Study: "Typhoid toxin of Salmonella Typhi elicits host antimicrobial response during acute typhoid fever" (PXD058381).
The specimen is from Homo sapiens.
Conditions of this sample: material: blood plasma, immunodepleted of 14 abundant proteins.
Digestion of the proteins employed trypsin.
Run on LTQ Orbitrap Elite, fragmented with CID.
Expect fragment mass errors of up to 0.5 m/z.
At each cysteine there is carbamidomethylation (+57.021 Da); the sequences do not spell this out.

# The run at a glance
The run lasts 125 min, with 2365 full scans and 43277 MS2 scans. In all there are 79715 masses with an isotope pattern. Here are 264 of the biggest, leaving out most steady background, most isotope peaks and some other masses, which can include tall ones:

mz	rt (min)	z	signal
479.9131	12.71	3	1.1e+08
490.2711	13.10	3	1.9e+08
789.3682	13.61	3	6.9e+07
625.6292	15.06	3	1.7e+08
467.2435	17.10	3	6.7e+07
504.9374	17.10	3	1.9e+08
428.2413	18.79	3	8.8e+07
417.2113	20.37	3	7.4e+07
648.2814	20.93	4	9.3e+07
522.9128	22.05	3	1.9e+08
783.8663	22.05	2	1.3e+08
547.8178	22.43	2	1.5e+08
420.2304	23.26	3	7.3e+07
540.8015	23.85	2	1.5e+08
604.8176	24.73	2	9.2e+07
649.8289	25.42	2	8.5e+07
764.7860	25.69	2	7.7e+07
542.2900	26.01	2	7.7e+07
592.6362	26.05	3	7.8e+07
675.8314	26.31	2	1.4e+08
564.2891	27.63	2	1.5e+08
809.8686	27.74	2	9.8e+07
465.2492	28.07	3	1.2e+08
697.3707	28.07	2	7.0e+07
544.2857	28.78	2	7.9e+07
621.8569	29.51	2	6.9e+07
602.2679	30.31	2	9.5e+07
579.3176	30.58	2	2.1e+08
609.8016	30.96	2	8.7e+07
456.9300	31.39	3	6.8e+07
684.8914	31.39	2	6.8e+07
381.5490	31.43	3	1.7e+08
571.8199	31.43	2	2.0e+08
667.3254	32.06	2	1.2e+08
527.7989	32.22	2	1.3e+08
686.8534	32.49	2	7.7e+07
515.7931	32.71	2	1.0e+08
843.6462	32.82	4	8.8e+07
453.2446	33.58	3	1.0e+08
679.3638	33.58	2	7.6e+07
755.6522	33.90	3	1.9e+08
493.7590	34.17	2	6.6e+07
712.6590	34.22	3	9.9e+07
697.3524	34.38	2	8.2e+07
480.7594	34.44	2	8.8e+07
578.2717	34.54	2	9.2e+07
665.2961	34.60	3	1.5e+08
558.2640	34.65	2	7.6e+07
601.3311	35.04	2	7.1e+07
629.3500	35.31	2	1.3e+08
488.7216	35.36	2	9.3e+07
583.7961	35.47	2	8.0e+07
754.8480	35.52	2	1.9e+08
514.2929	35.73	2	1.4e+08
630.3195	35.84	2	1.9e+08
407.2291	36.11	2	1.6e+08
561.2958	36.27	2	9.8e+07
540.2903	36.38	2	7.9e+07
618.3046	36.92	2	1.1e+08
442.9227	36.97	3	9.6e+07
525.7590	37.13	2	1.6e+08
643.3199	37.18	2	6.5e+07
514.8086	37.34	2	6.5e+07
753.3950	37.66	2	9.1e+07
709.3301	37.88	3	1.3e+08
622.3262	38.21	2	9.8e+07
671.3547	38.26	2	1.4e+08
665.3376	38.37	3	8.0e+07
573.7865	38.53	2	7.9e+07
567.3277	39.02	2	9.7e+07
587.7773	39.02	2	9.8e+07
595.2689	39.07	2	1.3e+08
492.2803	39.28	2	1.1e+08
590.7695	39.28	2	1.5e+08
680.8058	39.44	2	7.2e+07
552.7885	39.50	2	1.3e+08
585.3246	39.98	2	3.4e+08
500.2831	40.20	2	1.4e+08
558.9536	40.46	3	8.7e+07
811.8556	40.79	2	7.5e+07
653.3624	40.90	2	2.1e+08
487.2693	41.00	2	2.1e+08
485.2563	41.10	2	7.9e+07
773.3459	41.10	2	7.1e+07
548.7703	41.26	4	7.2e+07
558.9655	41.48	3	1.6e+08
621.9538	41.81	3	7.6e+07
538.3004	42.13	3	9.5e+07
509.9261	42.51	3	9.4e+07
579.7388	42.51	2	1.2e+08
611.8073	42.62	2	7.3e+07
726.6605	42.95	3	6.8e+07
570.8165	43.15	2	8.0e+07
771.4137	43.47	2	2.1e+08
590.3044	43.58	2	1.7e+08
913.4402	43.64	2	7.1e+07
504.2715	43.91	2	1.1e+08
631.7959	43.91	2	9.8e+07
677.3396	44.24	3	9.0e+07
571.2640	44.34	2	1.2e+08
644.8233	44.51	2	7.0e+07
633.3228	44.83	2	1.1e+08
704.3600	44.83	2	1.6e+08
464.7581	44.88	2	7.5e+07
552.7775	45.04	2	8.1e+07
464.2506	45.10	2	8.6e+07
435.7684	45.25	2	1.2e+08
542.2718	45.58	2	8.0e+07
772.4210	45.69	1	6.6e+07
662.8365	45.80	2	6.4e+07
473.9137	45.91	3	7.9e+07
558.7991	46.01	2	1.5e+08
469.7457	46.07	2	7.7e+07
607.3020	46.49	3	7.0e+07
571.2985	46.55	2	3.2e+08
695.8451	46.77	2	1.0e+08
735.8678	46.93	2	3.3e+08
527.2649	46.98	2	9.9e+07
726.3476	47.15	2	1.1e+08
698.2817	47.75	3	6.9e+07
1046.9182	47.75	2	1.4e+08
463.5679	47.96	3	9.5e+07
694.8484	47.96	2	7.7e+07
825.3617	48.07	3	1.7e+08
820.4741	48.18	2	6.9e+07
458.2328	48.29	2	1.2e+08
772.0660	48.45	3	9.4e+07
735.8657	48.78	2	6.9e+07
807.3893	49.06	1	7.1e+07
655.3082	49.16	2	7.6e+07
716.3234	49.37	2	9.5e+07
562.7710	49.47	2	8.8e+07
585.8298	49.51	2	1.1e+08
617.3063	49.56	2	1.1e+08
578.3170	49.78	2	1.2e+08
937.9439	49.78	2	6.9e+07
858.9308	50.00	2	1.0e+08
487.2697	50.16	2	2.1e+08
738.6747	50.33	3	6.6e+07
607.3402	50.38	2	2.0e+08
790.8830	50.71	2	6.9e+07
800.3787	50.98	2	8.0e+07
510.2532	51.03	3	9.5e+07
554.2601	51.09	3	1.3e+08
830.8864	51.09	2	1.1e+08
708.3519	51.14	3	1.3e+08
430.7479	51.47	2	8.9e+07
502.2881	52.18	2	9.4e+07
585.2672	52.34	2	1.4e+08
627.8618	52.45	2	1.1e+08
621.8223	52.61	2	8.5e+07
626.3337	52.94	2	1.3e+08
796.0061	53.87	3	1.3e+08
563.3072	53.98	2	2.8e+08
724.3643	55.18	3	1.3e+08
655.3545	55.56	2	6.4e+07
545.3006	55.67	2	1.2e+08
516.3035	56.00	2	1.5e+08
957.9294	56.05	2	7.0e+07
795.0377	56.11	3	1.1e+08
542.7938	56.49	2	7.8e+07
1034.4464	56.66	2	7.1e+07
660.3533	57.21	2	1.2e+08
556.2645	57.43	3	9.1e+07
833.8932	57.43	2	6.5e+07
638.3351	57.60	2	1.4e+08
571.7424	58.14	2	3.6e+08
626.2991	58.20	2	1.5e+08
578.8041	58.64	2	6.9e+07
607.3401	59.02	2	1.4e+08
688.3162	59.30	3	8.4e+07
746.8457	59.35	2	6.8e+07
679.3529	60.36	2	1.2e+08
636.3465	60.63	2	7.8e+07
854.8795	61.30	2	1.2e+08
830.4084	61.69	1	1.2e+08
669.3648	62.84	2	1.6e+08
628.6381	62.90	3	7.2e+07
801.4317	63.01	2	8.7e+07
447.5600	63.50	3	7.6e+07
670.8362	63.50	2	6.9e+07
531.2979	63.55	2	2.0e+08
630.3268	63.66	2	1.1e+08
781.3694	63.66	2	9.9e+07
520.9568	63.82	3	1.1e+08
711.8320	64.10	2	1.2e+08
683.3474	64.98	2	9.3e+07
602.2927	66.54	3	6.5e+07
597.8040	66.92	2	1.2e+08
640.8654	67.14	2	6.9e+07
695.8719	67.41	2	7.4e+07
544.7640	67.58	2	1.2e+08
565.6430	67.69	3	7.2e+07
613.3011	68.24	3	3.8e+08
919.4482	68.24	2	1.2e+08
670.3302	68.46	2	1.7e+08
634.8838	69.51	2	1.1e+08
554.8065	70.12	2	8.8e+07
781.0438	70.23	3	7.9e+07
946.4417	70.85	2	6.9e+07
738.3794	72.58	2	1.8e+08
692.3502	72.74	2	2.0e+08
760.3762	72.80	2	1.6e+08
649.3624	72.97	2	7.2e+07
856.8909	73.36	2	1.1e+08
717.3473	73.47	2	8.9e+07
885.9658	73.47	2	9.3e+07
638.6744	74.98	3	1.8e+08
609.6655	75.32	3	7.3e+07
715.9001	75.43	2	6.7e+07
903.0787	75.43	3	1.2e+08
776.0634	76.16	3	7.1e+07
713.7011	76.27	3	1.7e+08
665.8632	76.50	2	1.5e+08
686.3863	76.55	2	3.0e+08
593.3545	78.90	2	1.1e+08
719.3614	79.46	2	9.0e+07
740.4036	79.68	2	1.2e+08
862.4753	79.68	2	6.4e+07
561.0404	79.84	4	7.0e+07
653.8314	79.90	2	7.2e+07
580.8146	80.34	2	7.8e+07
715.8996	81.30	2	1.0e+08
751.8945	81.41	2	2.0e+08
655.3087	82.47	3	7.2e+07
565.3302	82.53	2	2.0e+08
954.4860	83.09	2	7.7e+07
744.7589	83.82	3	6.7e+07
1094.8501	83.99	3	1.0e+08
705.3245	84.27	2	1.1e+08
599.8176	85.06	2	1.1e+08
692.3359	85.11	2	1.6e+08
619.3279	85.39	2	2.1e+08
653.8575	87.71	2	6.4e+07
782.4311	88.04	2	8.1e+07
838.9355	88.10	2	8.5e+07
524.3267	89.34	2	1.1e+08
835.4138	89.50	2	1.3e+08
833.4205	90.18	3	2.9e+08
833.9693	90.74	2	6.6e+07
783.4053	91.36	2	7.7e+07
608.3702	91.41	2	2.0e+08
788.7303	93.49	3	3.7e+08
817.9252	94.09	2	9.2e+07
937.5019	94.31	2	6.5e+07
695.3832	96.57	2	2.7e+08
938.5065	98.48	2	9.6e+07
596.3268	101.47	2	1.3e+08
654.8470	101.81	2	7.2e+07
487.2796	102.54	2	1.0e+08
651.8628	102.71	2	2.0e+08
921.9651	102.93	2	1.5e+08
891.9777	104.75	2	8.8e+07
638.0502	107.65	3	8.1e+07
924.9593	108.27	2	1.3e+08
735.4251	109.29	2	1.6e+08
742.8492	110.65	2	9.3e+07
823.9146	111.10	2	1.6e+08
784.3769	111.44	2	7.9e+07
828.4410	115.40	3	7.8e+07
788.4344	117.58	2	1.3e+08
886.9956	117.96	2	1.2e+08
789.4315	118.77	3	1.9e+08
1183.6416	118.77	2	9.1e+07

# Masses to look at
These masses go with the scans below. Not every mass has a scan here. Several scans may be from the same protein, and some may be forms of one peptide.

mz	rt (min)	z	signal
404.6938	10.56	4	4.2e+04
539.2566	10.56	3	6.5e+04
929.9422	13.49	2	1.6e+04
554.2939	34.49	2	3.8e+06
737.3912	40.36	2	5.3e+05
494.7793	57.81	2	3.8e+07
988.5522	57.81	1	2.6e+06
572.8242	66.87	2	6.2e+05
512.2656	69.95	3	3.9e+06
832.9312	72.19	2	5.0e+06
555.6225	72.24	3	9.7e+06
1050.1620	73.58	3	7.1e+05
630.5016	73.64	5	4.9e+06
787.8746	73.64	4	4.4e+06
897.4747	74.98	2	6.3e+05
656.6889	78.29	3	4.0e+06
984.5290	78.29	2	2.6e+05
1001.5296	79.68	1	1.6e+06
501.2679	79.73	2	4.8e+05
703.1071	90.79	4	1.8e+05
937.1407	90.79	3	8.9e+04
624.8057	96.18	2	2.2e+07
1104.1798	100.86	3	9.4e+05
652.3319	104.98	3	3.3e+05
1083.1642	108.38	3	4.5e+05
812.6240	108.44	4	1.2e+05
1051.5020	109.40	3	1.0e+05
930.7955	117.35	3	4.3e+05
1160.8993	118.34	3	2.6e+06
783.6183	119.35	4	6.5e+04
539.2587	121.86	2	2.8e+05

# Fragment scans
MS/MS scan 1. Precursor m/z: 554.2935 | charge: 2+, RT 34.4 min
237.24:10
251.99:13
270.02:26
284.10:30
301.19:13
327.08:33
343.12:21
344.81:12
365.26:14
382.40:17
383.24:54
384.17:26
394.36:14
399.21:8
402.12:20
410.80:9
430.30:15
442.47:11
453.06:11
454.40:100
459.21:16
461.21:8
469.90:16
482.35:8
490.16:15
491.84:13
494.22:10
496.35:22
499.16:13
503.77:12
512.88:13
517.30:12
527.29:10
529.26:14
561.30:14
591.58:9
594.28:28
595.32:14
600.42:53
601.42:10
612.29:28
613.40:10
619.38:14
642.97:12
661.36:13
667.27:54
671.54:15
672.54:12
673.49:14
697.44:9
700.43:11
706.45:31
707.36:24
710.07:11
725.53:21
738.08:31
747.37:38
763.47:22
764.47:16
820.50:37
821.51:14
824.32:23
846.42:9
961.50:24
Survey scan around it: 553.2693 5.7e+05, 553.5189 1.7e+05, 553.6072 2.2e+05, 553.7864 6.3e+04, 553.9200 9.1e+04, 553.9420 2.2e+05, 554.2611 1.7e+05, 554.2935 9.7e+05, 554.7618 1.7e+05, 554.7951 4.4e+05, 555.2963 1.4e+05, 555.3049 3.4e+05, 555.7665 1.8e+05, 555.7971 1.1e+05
Candidate: (fo)-GDSGGPLIVHK [0.85]
Annotation: 270.02 = b3-H2O, 284.10 = y2, 327.08 = b4-H2O, 365.26 = y3-H2O, 382.40 = y7++, 383.24 = y3, 402.12 = b5, 410.80 = y8++, 454.40 = y9++, 496.35 = y4, 499.16 = b6, 594.28 = b7-H2O, 595.32 = b7-H2O isotope, 612.29 = b7, 613.40 = b7 isotope, 706.45 = y6, 763.47 = y7, 820.50 = y8, 821.51 = y8 isotope, 824.32 = b9, 961.50 = b10

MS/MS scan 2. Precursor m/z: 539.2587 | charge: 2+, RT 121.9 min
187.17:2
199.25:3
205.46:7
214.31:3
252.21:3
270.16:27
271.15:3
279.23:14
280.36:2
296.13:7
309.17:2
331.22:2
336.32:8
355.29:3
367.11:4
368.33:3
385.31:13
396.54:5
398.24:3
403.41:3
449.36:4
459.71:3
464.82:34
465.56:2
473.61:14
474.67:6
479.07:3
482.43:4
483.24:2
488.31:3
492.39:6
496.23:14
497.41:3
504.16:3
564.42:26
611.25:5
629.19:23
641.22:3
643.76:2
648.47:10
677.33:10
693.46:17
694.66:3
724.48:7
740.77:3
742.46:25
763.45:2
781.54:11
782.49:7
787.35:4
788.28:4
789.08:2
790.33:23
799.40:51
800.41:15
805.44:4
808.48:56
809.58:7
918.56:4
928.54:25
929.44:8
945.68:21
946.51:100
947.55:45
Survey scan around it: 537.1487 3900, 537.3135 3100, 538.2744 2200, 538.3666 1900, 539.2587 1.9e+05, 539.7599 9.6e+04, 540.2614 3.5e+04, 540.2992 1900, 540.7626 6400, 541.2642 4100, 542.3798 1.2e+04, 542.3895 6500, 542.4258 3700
Candidate: (fo)-LQDEDLGFL [0.45]
Annotation: 252.21 = b2-H2O, 270.16 = b2, 279.23 = y2, 336.32 = y3, 385.31 = b3, 449.36 = y4, 496.23 = b4-H2O, 564.42 = y5, 611.25 = b5-H2O, 693.46 = y6, 724.48 = b6-H2O, 742.46 = b6, 781.54 = b7-H2O, 799.40 = b7, 800.41 = b7 isotope, 808.48 = y7, 809.58 = y7 isotope, 928.54 = b8-H2O, 929.44 = b8-H2O isotope, 946.51 = b8, 947.55 = b8 isotope

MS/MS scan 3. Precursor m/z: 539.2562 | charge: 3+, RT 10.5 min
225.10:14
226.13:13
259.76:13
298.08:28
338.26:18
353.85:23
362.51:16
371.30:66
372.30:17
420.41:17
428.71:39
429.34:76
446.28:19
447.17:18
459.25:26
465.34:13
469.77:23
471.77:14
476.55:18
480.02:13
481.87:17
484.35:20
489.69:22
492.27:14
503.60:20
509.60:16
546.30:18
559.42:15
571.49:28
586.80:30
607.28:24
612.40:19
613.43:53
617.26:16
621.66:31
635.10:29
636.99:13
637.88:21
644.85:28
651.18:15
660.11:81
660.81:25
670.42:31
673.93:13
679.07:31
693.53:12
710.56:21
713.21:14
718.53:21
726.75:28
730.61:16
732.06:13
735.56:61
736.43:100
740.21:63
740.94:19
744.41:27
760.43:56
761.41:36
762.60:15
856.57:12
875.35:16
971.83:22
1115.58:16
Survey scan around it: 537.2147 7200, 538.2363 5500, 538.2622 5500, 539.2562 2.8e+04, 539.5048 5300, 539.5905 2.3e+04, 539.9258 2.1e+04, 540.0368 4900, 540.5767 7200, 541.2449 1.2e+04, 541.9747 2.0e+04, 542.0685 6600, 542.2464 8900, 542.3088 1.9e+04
Candidate: HCFTVDDKEHSIK [0.99]
Annotation: 298.08 = b2, 371.30 = y6++, 428.71 = y7++, 484.35 = y4, 546.30 = b4, 613.43 = y5, 660.11 = y11++, 679.07 = b11++, 735.56 = b12++, 740.21 = y12++, 760.43 = b6, 761.41 = b6 isotope, 856.57 = y7, 875.35 = b7

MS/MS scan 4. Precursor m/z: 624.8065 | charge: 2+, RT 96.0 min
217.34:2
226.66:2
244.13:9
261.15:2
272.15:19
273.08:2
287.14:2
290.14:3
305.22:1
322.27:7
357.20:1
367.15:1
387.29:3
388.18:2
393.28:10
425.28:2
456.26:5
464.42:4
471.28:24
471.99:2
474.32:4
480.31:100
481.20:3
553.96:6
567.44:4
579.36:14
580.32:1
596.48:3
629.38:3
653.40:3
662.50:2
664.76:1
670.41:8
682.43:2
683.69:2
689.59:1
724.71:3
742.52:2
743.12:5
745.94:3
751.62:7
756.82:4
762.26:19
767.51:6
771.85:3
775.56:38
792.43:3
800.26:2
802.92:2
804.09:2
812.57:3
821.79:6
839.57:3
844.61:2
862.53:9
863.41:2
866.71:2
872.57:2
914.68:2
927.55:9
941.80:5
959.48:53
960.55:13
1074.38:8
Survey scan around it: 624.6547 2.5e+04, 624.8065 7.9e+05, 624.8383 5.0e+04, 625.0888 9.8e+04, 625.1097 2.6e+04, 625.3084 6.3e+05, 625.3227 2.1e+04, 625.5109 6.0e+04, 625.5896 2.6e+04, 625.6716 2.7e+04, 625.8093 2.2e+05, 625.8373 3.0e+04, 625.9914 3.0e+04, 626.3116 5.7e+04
Candidate: (fo)-NFPSPVDAAFR [0.80]
Annotation: 272.15 = b2-H2O, 322.27 = y2, 387.29 = b3, 393.28 = y3, 456.26 = b4-H2O, 464.42 = y4, 471.28 = y9-H2O++, 474.32 = b4, 480.31 = y9++, 553.96 = y10++, 579.36 = y5, 580.32 = y5 isotope, 653.40 = b6-NH3, 670.41 = b6, 767.51 = b7-H2O, 775.56 = y7, 839.57 = b8-NH3, 862.53 = y8, 863.41 = y8 isotope, 927.55 = b9, 959.48 = y9, 960.55 = y9 isotope, 1074.38 = b10

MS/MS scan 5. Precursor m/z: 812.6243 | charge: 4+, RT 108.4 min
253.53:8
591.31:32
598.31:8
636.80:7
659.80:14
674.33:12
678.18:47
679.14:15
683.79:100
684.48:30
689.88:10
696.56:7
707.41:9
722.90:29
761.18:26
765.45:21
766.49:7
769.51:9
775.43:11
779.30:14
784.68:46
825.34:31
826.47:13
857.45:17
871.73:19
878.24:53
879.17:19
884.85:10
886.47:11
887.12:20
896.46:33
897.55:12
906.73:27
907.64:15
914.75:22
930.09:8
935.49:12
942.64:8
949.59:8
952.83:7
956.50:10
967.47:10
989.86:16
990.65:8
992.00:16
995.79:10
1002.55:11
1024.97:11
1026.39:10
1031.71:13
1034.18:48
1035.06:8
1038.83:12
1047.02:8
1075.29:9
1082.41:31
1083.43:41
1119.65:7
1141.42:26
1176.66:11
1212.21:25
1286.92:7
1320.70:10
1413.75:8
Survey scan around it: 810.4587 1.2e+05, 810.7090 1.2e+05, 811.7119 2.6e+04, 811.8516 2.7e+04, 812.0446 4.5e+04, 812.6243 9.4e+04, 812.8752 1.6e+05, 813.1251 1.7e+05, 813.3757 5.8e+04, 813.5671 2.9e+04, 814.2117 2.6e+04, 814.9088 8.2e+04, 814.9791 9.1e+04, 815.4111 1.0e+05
Candidate: no reliable match

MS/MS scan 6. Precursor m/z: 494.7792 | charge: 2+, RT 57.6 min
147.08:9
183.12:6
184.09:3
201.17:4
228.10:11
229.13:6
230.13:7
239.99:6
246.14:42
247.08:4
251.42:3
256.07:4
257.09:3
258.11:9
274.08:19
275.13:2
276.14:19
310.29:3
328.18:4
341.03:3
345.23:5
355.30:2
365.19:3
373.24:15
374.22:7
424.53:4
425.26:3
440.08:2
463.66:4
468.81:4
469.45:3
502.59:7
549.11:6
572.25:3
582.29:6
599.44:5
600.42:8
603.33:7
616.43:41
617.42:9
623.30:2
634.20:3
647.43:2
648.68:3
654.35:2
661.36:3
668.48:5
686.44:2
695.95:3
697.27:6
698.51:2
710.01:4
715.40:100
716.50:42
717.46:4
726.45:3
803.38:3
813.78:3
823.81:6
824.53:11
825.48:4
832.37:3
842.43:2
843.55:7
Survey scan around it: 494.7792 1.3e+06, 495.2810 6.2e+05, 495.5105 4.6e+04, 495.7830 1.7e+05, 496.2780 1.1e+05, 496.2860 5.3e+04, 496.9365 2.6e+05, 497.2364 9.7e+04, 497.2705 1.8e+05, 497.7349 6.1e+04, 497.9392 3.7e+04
Candidate: CLVNLIEK [0.99]
Annotation: 147.08 = y1, 246.14 = a2, 256.07 = b2-H2O, 258.11 = y2-H2O, 274.08 = b2, 276.14 = y2, 345.23 = a3, 355.30 = b3-H2O, 373.24 = b3, 582.29 = b5-H2O, 600.42 = b5, 616.43 = y5, 617.42 = y5 isotope, 715.40 = y6, 716.50 = y6 isotope, 824.53 = b7-H2O, 842.43 = b7

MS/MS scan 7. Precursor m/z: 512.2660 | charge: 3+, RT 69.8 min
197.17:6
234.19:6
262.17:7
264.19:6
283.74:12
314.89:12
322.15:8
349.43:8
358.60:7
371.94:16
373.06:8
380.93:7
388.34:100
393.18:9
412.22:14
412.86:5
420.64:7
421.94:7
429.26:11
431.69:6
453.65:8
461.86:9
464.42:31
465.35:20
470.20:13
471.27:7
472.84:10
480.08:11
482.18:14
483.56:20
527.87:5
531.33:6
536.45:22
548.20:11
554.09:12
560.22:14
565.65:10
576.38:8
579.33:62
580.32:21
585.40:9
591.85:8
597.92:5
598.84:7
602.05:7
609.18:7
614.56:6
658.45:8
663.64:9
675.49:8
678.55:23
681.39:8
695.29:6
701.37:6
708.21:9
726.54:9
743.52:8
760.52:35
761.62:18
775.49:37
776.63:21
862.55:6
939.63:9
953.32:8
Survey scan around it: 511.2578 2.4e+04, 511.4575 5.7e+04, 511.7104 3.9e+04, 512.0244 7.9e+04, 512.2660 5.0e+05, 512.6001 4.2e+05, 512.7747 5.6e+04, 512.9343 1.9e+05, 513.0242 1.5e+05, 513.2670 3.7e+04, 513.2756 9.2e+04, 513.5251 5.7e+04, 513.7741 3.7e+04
Candidate: WKNFPSPVDAAFR [0.99]
Annotation: 197.17 = y3++, 322.15 = y2, 371.94 = b6-H2O++, 380.93 = b6++, 388.34 = y7++, 393.18 = y3, 412.22 = b3-NH3, 429.26 = b3 or b7++, 464.42 = y4, 536.45 = b9++, 554.09 = y10++, 576.38 = b4, 579.33 = y5, 580.32 = y5 isotope, 678.55 = y6, 760.52 = b6, 761.62 = b6 isotope, 775.49 = y7, 776.63 = y7 isotope, 862.55 = y8

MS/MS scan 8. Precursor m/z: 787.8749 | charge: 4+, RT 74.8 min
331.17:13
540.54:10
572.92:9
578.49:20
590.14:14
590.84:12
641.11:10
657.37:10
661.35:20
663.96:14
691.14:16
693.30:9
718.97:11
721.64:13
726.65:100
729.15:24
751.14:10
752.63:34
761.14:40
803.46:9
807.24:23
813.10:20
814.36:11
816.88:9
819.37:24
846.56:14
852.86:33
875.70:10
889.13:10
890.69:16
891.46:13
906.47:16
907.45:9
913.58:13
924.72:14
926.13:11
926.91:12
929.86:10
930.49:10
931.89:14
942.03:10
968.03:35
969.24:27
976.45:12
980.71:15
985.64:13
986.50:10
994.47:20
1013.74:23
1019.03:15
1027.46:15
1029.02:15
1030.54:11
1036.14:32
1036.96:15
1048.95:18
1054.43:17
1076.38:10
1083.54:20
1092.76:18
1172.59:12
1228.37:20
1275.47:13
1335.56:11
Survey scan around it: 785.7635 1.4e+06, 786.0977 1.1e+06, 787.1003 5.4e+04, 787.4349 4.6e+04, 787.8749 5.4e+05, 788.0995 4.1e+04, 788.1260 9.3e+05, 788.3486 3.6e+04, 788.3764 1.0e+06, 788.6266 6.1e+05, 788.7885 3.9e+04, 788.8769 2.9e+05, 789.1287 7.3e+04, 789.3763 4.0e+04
Candidate: CSPHLVLSALTSDNHGATYAFSGTHYWR [0.99]
Annotation: 590.14 = y15+++ or b11++, 661.35 = y4, 752.63 = y20+++, 807.24 = b7, 816.88 = b15++, 819.37 = y6, 906.47 = y7, 907.45 = y7 isotope, 942.03 = y16++, 968.03 = y26+++, 985.64 = y17++, 1036.14 = y18++, 1092.76 = y19++, 1228.37 = y22++

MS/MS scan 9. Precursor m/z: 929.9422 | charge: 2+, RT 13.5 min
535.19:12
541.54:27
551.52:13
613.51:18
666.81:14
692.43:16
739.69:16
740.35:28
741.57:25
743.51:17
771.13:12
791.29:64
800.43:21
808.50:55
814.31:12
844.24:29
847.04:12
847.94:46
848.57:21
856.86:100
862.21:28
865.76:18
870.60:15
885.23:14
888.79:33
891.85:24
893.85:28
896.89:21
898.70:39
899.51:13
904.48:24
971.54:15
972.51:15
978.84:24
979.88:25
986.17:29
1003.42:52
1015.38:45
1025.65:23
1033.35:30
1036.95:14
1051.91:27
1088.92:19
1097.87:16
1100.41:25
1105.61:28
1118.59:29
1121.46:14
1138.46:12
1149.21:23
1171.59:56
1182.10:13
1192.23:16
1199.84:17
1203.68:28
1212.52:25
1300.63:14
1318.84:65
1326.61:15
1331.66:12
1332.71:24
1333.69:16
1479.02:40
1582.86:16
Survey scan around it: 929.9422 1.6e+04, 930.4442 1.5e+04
Against scan 3, the neutral mass is about 243.12 Da heavier. The peaks in common include scan 3's y5. Moved by the same mass: that scan's b2 to 541.54 (b5 here), b6 to 1003.42 (b9 here), b7 to 1118.59 (b10 here).
Candidate: TAAHCFTVDDKEHSIK [0.99]
Annotation: 541.54 = b5, 613.51 = y5, 808.50 = y13++, 844.24 = y14++, 856.86 = y7 or b15++, 888.79 = b8, 971.54 = y8, 1003.42 = b9, 1118.59 = b10, 1171.59 = y10, 1318.84 = y11, 1479.02 = y12, 1582.86 = b14-NH3

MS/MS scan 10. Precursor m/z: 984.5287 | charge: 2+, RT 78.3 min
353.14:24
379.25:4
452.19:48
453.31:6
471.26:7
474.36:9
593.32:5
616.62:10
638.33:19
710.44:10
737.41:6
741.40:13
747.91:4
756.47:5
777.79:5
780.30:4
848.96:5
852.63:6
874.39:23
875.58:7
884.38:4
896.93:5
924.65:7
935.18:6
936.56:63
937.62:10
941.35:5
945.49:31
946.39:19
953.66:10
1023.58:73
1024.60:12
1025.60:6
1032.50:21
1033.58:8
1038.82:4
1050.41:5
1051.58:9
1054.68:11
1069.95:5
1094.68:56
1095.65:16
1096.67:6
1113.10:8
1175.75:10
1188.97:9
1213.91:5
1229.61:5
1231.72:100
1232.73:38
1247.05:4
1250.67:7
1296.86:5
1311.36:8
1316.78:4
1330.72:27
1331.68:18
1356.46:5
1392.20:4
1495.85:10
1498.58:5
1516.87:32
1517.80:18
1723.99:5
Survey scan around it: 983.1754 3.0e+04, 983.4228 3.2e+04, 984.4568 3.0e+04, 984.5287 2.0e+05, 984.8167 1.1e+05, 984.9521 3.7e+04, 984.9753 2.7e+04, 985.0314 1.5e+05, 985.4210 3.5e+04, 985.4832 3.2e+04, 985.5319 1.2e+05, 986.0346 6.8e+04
Candidate: (fo)-NPLVWVHASPEHVVVTR [0.85]
Annotation: 353.14 = b3, 452.19 = b4, 453.31 = b4 isotope, 474.36 = y4, 616.62 = y11++, 638.33 = b5, 710.44 = y6, 737.41 = b6, 747.91 = b13++, 874.39 = b7, 875.58 = b7 isotope, 936.56 = y8, 937.62 = y8 isotope, 945.49 = b8, 946.39 = b8 isotope, 1023.58 = y9, 1024.60 = y9 isotope, 1032.50 = b9, 1033.58 = b9 isotope, 1094.68 = y10, 1095.65 = y10 isotope, 1231.72 = y11, 1232.73 = y11 isotope, 1330.72 = y12, 1331.68 = y12 isotope, 1516.87 = y13, 1517.80 = y13 isotope

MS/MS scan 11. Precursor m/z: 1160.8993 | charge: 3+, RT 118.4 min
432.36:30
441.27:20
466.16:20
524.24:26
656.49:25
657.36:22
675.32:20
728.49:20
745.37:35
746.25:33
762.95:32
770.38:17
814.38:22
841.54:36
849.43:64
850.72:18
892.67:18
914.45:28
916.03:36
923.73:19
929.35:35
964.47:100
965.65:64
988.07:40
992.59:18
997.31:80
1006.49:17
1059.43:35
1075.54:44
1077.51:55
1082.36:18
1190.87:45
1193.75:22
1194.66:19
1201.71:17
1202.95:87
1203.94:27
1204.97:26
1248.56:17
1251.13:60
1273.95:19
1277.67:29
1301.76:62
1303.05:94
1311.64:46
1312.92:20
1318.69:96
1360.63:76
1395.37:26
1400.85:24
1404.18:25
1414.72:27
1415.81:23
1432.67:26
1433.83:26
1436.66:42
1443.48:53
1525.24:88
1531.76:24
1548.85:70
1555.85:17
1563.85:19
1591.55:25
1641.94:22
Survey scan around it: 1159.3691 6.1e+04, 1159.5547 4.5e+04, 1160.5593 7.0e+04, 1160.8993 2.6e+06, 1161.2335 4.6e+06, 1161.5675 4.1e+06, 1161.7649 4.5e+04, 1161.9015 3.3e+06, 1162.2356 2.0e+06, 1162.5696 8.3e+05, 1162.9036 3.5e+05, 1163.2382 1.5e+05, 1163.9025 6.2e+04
Candidate: SFAAGIQALGGTNINDAMLM(ox)AVQLLDSSNQEER [0.65]; SFAAGIQALGGTNINDAM(ox)LMAVQLLDSSNQEER [0.25]
Localization is not certain.
Annotation (first sequence): 675.32 = y5, 728.49 = b8-H2O, 841.54 = b9-H2O, 849.43 = y7, 914.45 = b19-H2O++, 923.73 = b19++, 964.47 = y8, 965.65 = y8 isotope, 988.07 = b20-H2O++, 997.31 = b20++, 1077.51 = y9, 1082.36 = b22++, 1193.75 = b24-H2O++, 1202.95 = b24++, 1301.76 = b14, 1311.64 = y24++, 1318.69 = y11, 1360.63 = b27++, 1525.24 = b30++

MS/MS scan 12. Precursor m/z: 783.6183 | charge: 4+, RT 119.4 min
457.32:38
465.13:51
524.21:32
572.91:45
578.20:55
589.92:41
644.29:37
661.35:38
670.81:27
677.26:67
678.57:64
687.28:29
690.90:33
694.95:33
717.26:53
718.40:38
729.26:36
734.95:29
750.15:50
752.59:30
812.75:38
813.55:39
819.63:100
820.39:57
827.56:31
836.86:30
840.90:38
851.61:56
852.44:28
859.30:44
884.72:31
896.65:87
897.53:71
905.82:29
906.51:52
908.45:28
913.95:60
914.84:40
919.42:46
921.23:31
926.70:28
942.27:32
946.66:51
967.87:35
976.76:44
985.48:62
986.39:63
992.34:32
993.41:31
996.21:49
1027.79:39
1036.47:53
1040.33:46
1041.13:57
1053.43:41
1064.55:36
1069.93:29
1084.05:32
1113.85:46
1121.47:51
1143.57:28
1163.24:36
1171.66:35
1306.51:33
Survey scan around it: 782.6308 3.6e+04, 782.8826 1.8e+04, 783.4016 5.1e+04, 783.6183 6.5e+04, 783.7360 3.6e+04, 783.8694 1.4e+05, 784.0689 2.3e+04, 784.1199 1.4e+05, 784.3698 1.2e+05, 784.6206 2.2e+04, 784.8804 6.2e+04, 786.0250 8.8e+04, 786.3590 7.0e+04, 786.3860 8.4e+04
Candidate: no reliable match

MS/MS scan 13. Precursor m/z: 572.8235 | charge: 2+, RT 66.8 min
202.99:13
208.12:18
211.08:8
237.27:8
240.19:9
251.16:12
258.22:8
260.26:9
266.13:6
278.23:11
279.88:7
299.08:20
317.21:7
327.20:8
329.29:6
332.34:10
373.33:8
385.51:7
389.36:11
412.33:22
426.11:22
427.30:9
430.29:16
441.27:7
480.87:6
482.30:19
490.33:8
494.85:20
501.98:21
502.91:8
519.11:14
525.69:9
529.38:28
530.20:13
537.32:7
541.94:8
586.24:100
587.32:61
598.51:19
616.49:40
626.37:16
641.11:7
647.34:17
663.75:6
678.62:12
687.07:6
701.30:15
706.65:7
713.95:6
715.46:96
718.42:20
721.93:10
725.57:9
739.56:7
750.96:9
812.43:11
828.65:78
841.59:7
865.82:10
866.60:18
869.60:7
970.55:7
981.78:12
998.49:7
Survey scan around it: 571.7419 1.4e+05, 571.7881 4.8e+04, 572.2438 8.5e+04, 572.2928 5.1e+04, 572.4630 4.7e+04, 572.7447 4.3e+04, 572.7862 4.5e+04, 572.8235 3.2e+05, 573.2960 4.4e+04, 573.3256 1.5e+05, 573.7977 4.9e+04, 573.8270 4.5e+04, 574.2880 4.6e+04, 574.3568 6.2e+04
Against scan 6, this peptide measures about 156.09 Da heavier. Shared peaks include scan 6's y5 and y6. Shifted by that mass: scan 6's b2 to 430.29 (b3 here), b3 to 529.38 (b4 here), b7 to 998.49 (b8 here).
Candidate: (fo)-KCLVNLIEK [0.65]; K(fo)CLVNLIEK [0.25]
Localization is not certain.
Annotation (first sequence): 258.22 = y2-H2O, 317.21 = b2, 389.36 = y3, 412.33 = b3-H2O, 430.29 = b3, 494.85 = y8++, 529.38 = b4, 530.20 = b4 isotope, 616.49 = y5, 626.37 = b5-NH3, 715.46 = y6, 739.56 = b6-NH3, 828.65 = y7, 841.59 = a7, 869.60 = b7, 998.49 = b8

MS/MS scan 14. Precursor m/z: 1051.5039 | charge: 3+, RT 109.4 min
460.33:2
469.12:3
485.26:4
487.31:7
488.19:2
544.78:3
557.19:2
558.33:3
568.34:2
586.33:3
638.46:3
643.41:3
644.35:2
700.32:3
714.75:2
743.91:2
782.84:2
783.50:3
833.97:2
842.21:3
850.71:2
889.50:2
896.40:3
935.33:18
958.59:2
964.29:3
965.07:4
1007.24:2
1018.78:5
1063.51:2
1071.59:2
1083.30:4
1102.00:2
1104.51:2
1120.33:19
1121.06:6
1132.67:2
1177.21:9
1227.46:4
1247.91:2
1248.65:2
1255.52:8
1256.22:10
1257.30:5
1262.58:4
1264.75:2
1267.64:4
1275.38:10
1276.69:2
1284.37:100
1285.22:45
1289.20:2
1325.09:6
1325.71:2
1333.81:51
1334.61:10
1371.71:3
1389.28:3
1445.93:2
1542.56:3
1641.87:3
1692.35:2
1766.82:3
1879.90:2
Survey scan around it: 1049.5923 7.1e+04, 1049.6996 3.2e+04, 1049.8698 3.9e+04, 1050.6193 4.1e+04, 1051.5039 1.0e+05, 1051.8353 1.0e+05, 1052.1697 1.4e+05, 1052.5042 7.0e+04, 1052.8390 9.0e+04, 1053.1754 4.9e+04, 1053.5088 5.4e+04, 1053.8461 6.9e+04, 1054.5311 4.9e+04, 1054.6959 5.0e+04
Candidate: (fo)-FSSHVGGTLGQFYQEVLWGSPAASDDGRR [0.35]
Annotation: 469.12 = b4-H2O, 485.26 = y4-H2O, 487.31 = b4, 488.19 = b4 isotope, 544.78 = y11++, 558.33 = a5, 586.33 = b5, 643.41 = b6, 700.32 = b7, 743.91 = y14++, 833.97 = b15++, 896.40 = b9-H2O, 935.33 = y26+++, 964.29 = y27+++, 1120.33 = y20++, 1255.52 = y23++, 1275.38 = y24-H2O++, 1284.37 = y24++, 1333.81 = y25++

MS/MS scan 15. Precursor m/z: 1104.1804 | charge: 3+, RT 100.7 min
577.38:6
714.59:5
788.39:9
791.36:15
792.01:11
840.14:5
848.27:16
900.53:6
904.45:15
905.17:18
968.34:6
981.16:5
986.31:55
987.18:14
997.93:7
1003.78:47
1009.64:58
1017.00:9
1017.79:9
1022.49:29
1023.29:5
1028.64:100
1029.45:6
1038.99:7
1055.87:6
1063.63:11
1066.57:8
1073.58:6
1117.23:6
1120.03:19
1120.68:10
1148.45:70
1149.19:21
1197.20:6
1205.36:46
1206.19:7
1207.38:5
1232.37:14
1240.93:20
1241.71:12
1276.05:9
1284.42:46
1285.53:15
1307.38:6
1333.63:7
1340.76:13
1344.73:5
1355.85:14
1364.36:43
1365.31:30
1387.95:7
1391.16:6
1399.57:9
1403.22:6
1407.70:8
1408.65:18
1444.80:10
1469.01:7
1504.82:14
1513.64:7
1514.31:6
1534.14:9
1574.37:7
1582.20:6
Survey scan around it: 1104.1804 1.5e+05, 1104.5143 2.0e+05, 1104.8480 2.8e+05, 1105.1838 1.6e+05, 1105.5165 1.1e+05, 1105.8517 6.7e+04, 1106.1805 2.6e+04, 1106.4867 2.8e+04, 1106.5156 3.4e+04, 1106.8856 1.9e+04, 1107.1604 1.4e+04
Candidate: (fo)-SLGPNSCSANGPGLYLIHGPNLYCYSDVEK [0.65]; S(fo)LGPNSCSANGPGLYLIHGPNLYCYSDVEK [0.15]
Localization is not certain.
Annotation (first sequence): 577.38 = y5, 791.36 = y13++, 900.53 = y7, 904.45 = y15++, 986.31 = y16++, 1063.63 = y8, 1073.58 = b11, 1120.03 = y19++, 1148.45 = y20++, 1205.36 = y21++, 1240.93 = y22++, 1284.42 = y23++, 1340.76 = b14, 1364.36 = y24++, 1407.70 = y25++, 1444.80 = y12

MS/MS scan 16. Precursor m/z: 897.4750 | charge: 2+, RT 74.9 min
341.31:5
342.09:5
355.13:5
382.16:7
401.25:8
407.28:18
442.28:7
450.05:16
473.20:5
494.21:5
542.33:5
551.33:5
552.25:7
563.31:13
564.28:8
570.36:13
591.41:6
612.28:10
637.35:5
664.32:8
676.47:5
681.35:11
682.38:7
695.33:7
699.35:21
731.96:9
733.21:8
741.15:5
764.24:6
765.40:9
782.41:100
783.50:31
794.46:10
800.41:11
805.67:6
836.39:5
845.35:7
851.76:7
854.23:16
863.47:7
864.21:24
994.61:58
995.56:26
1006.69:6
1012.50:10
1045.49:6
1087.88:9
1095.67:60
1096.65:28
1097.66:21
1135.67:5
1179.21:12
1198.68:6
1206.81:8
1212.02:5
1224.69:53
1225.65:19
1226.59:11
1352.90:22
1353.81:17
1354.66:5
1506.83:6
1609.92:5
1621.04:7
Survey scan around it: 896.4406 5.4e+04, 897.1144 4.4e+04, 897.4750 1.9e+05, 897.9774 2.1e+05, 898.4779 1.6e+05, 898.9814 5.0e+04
Candidate: SPEQQETVLD(-h2o)GNLIIR [0.70]; SPEQQET(-h2o)VLDGNLIIR [0.20]
Localization is not certain.
Annotation (first sequence): 401.25 = y3, 442.28 = b4, 542.33 = a5, 552.25 = b5-H2O, 570.36 = b5, 681.35 = b6-H2O, 699.35 = b6, 731.96 = y13-H2O++, 741.15 = y13++, 765.40 = y7-NH3, 782.41 = y7, 783.50 = y7 isotope, 800.41 = b7, 805.67 = y14++, 854.23 = y15++, 994.61 = y9, 995.56 = y9 isotope, 1012.50 = b9, 1095.67 = y10, 1096.65 = y10 isotope, 1206.81 = y11-H2O, 1224.69 = y11, 1225.65 = y11 isotope, 1352.90 = y12, 1353.81 = y12 isotope, 1506.83 = b14, 1609.92 = y14

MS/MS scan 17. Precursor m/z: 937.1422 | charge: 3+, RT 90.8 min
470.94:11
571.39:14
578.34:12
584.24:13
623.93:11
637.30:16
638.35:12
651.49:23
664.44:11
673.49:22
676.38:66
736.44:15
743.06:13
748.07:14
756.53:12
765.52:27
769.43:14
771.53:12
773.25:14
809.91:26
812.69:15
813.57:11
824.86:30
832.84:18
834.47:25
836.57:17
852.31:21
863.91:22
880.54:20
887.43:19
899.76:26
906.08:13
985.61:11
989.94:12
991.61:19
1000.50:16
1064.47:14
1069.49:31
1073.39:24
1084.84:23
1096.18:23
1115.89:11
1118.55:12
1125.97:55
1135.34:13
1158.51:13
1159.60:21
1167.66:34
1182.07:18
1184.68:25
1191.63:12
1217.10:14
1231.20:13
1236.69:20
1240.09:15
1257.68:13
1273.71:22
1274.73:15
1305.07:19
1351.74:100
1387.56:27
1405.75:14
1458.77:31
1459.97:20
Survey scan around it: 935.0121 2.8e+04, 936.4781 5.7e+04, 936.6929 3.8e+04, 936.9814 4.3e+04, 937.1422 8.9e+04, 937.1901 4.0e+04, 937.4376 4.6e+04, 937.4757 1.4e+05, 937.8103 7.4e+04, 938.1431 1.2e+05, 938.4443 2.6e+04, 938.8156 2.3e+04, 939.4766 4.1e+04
Candidate: GYPKLLQDEFPGIPSPLDAAVECHR [0.90]
Annotation: 673.49 = b12++, 676.38 = y12++, 771.53 = y6, 809.91 = y15++, 1069.49 = y19++, 1125.97 = y20++, 1167.66 = y10, 1191.63 = b10, 1236.69 = y11-H2O, 1351.74 = y12, 1458.77 = b13, 1459.97 = b13 isotope

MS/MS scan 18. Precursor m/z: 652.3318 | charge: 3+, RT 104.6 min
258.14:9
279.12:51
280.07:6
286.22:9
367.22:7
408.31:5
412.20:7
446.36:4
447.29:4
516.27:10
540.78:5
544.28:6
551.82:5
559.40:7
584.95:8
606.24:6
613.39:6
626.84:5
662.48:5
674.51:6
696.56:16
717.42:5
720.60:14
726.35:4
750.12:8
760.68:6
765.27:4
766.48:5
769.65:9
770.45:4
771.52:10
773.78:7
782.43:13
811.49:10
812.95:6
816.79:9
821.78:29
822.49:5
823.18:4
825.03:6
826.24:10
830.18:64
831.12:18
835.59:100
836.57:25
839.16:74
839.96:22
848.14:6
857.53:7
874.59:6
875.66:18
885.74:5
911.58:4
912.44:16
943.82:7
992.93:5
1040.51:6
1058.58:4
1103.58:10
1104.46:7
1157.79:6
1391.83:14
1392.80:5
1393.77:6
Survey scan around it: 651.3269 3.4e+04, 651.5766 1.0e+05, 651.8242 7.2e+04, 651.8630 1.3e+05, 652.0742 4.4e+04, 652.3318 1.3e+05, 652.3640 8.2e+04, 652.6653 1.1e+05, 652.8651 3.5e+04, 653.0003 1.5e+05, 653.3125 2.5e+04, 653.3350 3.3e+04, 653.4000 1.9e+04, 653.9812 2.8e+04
Candidate: WVMVPMMSLHHLTIPY [0.99]
Annotation: 258.14 = a2, 279.12 = y2, 286.22 = b2, 516.27 = b4, 540.78 = y9++, 613.39 = b5, 720.60 = y12++, 726.35 = b6-H2O, 782.43 = b13++, 830.18 = b14-H2O++, 835.59 = y14++, 839.16 = b14++, 875.66 = b7

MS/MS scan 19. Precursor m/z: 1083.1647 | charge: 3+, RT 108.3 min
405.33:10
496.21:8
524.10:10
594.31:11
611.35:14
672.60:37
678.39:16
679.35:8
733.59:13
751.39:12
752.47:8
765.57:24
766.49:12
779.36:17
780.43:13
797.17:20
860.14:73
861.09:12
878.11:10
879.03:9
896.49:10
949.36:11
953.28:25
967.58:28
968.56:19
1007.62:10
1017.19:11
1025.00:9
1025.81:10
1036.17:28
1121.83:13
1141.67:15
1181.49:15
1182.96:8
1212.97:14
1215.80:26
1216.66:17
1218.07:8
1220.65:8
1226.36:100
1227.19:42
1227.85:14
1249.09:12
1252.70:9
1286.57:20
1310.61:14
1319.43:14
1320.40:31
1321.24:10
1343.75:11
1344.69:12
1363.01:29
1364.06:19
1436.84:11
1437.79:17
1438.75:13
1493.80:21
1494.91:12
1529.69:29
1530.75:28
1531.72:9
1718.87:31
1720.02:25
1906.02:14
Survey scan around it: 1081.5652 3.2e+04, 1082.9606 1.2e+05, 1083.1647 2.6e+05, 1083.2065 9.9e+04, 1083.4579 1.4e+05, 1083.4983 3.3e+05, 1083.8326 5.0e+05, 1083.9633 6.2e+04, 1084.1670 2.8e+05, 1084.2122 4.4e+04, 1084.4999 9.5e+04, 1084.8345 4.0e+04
Candidate: (fo)-DGWHSWPIAHQWPQGPSAVDAAFSWEEK [0.85]
Annotation: 405.33 = y3, 496.21 = a4, 524.10 = b4, 611.35 = b5, 672.60 = b11++, 678.39 = y5, 679.35 = y5 isotope, 765.57 = b12++, 779.36 = b6-H2O, 797.17 = b6, 860.14 = y16++, 878.11 = b14++, 896.49 = y7, 953.28 = y17++, 967.58 = y8, 968.56 = y8 isotope, 1007.62 = b8, 1017.19 = y18++, 1025.00 = b18-H2O++, 1181.49 = y10, 1215.80 = b10, 1216.66 = b10 isotope, 1226.36 = y22++, 1252.70 = y11, 1319.43 = y23++, 1320.40 = b24-H2O++, 1343.75 = b11, 1363.01 = y24++, 1436.84 = y13, 1493.80 = y14, 1494.91 = y14 isotope, 1529.69 = b12, 1530.75 = b12 isotope, 1718.87 = y16, 1720.02 = y16 isotope

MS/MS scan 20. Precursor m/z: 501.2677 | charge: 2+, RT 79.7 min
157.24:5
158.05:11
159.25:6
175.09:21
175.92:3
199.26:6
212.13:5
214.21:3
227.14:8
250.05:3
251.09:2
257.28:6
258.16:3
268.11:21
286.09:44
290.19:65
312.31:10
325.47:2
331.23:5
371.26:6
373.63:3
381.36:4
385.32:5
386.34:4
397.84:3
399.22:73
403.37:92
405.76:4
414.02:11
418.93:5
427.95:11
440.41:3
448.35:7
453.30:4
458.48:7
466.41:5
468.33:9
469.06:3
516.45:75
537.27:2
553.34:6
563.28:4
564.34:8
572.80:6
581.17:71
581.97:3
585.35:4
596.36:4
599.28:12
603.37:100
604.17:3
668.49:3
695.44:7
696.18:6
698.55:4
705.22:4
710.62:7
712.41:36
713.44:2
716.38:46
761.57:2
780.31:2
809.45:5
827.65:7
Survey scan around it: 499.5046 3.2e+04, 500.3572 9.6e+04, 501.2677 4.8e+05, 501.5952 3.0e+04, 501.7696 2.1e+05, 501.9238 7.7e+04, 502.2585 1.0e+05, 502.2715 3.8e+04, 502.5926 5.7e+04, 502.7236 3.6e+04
Candidate: (fo)-EQLSLLDR [0.90]
Annotation: 158.05 = b1, 175.09 = y1, 268.11 = b2-H2O, 286.09 = b2, 290.19 = y2, 371.26 = a3, 385.32 = y3-H2O, 399.22 = b3, 403.37 = y3, 414.02 = y7-H2O++, 468.33 = b4-H2O, 516.45 = y4, 585.35 = y5-H2O, 599.28 = b5, 603.37 = y5, 604.17 = y5 isotope, 695.44 = b6-NH3, 712.41 = b6, 713.44 = b6 isotope, 716.38 = y6, 809.45 = b7-H2O

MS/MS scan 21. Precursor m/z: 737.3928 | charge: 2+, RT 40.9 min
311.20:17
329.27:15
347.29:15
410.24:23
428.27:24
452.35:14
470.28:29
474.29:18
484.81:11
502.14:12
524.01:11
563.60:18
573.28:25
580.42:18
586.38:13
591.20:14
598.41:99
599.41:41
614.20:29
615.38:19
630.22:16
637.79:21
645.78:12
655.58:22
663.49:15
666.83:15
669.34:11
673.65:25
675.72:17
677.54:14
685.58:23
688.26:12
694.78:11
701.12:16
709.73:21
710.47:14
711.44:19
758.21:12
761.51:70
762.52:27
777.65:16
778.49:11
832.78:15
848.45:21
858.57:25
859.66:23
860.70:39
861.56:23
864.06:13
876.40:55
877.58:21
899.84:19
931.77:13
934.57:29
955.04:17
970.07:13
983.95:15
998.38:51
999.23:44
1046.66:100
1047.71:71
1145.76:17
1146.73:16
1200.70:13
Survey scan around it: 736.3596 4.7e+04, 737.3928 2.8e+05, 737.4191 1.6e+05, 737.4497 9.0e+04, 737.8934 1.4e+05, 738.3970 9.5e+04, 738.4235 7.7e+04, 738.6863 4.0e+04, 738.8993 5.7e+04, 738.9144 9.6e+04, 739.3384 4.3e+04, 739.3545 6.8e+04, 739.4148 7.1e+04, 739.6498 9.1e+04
Candidate: (fo)-GDKVWVYPPEKK [0.80]
Annotation: 311.20 = b3-H2O, 329.27 = b3, 410.24 = b4-H2O, 428.27 = b4, 524.01 = y8++, 580.42 = y5-H2O, 586.38 = a5, 598.41 = y5, 599.41 = y5 isotope, 614.20 = b5, 761.51 = y6, 762.52 = y6 isotope, 860.70 = y7, 861.56 = y7 isotope, 876.40 = b7, 877.58 = b7 isotope, 1046.66 = y8, 1047.71 = y8 isotope, 1145.76 = y9

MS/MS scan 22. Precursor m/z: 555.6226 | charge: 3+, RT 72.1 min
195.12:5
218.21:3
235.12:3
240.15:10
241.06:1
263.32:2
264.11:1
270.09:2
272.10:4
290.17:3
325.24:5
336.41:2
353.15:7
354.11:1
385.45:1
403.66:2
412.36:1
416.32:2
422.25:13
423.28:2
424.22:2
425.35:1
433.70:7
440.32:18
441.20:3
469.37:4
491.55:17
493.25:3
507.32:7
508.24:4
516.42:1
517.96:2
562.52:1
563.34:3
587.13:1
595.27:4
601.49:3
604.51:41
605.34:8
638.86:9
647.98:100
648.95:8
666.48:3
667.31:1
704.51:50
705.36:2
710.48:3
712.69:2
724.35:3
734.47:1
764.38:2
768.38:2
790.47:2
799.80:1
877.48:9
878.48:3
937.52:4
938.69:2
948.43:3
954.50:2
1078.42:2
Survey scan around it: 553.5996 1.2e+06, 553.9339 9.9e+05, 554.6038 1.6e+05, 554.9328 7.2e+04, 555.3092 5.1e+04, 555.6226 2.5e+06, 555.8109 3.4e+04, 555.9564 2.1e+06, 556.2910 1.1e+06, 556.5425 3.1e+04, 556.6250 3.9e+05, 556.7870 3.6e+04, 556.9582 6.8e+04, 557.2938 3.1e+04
Candidate: EQLSLLDRFTEDAK [0.99]
Annotation: 218.21 = y2, 240.15 = b2-H2O, 353.15 = b3-H2O, 354.11 = b3-H2O isotope, 433.70 = y7++, 440.32 = b4-H2O, 491.55 = y8++, 563.34 = y5, 604.51 = y10++, 638.86 = y11-H2O++, 647.98 = y11++, 666.48 = b6-H2O, 667.31 = b6-H2O isotope, 704.51 = y12++, 710.48 = y6, 724.35 = b12++, 768.38 = y13++, 937.52 = b8-H2O, 938.69 = b8-H2O isotope

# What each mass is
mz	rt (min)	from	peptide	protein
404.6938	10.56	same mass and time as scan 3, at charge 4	HCFTVDDKEHSIK	CFB
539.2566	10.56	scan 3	HCFTVDDKEHSIK	CFB
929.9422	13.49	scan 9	TAAHCFTVDDKEHSIK	CFB
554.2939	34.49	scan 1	(fo)-GDSGGPLIVHK	CFB
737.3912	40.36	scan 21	(fo)-GDKVWVYPPEKK (uncertain)	HPX, if the peptide is right
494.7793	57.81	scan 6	CLVNLIEK	CFB
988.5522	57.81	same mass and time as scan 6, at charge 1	CLVNLIEK	CFB
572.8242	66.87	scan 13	(fo)-KCLVNLIEK (site uncertain)	CFB
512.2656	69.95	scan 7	WKNFPSPVDAAFR	HPX
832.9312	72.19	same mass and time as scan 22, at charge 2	EQLSLLDRFTEDAK	SERPINA3
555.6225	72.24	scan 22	EQLSLLDRFTEDAK	SERPINA3
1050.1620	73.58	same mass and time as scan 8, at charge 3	CSPHLVLSALTSDNHGATYAFSGTHYWR	HPX
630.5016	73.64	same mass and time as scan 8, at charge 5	CSPHLVLSALTSDNHGATYAFSGTHYWR	HPX
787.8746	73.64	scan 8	CSPHLVLSALTSDNHGATYAFSGTHYWR	HPX
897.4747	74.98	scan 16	SPEQQETVLD(-h2o)GNLIIR (site uncertain)	ITIH4
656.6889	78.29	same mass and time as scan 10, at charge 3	(fo)-NPLVWVHASPEHVVVTR	ITIH4
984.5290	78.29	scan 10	(fo)-NPLVWVHASPEHVVVTR	ITIH4
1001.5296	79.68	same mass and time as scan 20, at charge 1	(fo)-EQLSLLDR	SERPINA3
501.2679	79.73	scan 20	(fo)-EQLSLLDR	SERPINA3
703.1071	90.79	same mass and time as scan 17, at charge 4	GYPKLLQDEFPGIPSPLDAAVECHR	HPX
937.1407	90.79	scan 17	GYPKLLQDEFPGIPSPLDAAVECHR	HPX
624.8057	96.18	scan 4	(fo)-NFPSPVDAAFR (uncertain)	HPX, if the peptide is right
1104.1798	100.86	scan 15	(fo)-SLGPNSCSANGPGLYLIHGPNLYCYSDVEK (uncertain)	HPX, if the peptide is right
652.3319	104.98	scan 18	WVMVPMMSLHHLTIPY	SERPINA3
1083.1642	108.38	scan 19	(fo)-DGWHSWPIAHQWPQGPSAVDAAFSWEEK	HPX
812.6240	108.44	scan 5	unassigned	-
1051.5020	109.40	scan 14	(fo)-FSSHVGGTLGQFYQEVLWGSPAASDDGRR (only a guess)	ITIH4, if the peptide is right
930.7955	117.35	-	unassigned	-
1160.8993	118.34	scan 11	SFAAGIQALGGTNINDAMLM(ox)AVQLLDSSNQEER (site uncertain)	ITIH4
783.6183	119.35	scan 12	unassigned	-
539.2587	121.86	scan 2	(fo)-LQDEDLGFL (only a guess)	CFB, if the peptide is right

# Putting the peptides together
- Scans 1, 3, 6, 9 and 13: 5 peptides of Complement factor B (CFB, P00751). These scans cover residues 291-299, 523-538 and 697-707 of its 764 residues. Scan 2 may belong here too.
- Scans 7, 8, 17 and 19: 4 peptides of Hemopexin (HPX, P02790). These scans cover residues 90-102, 127-151, 257-284 and 290-317 of its 462 residues. Scans 4, 15 and 21 may belong here too.
- Scans 10, 11 and 16: 3 peptides of Inter-alpha-trypsin inhibitor heavy chain H4 (ITIH4, Q14624). These scans cover residues 225-240, 339-371 and 789-805 of its 930 residues. Scan 14 may belong here too.
- Scans 18, 20 and 22: 3 peptides of Alpha-1-antichymotrypsin (SERPINA3, P01011). These scans cover residues 145-158 and 238-253 of its 423 residues.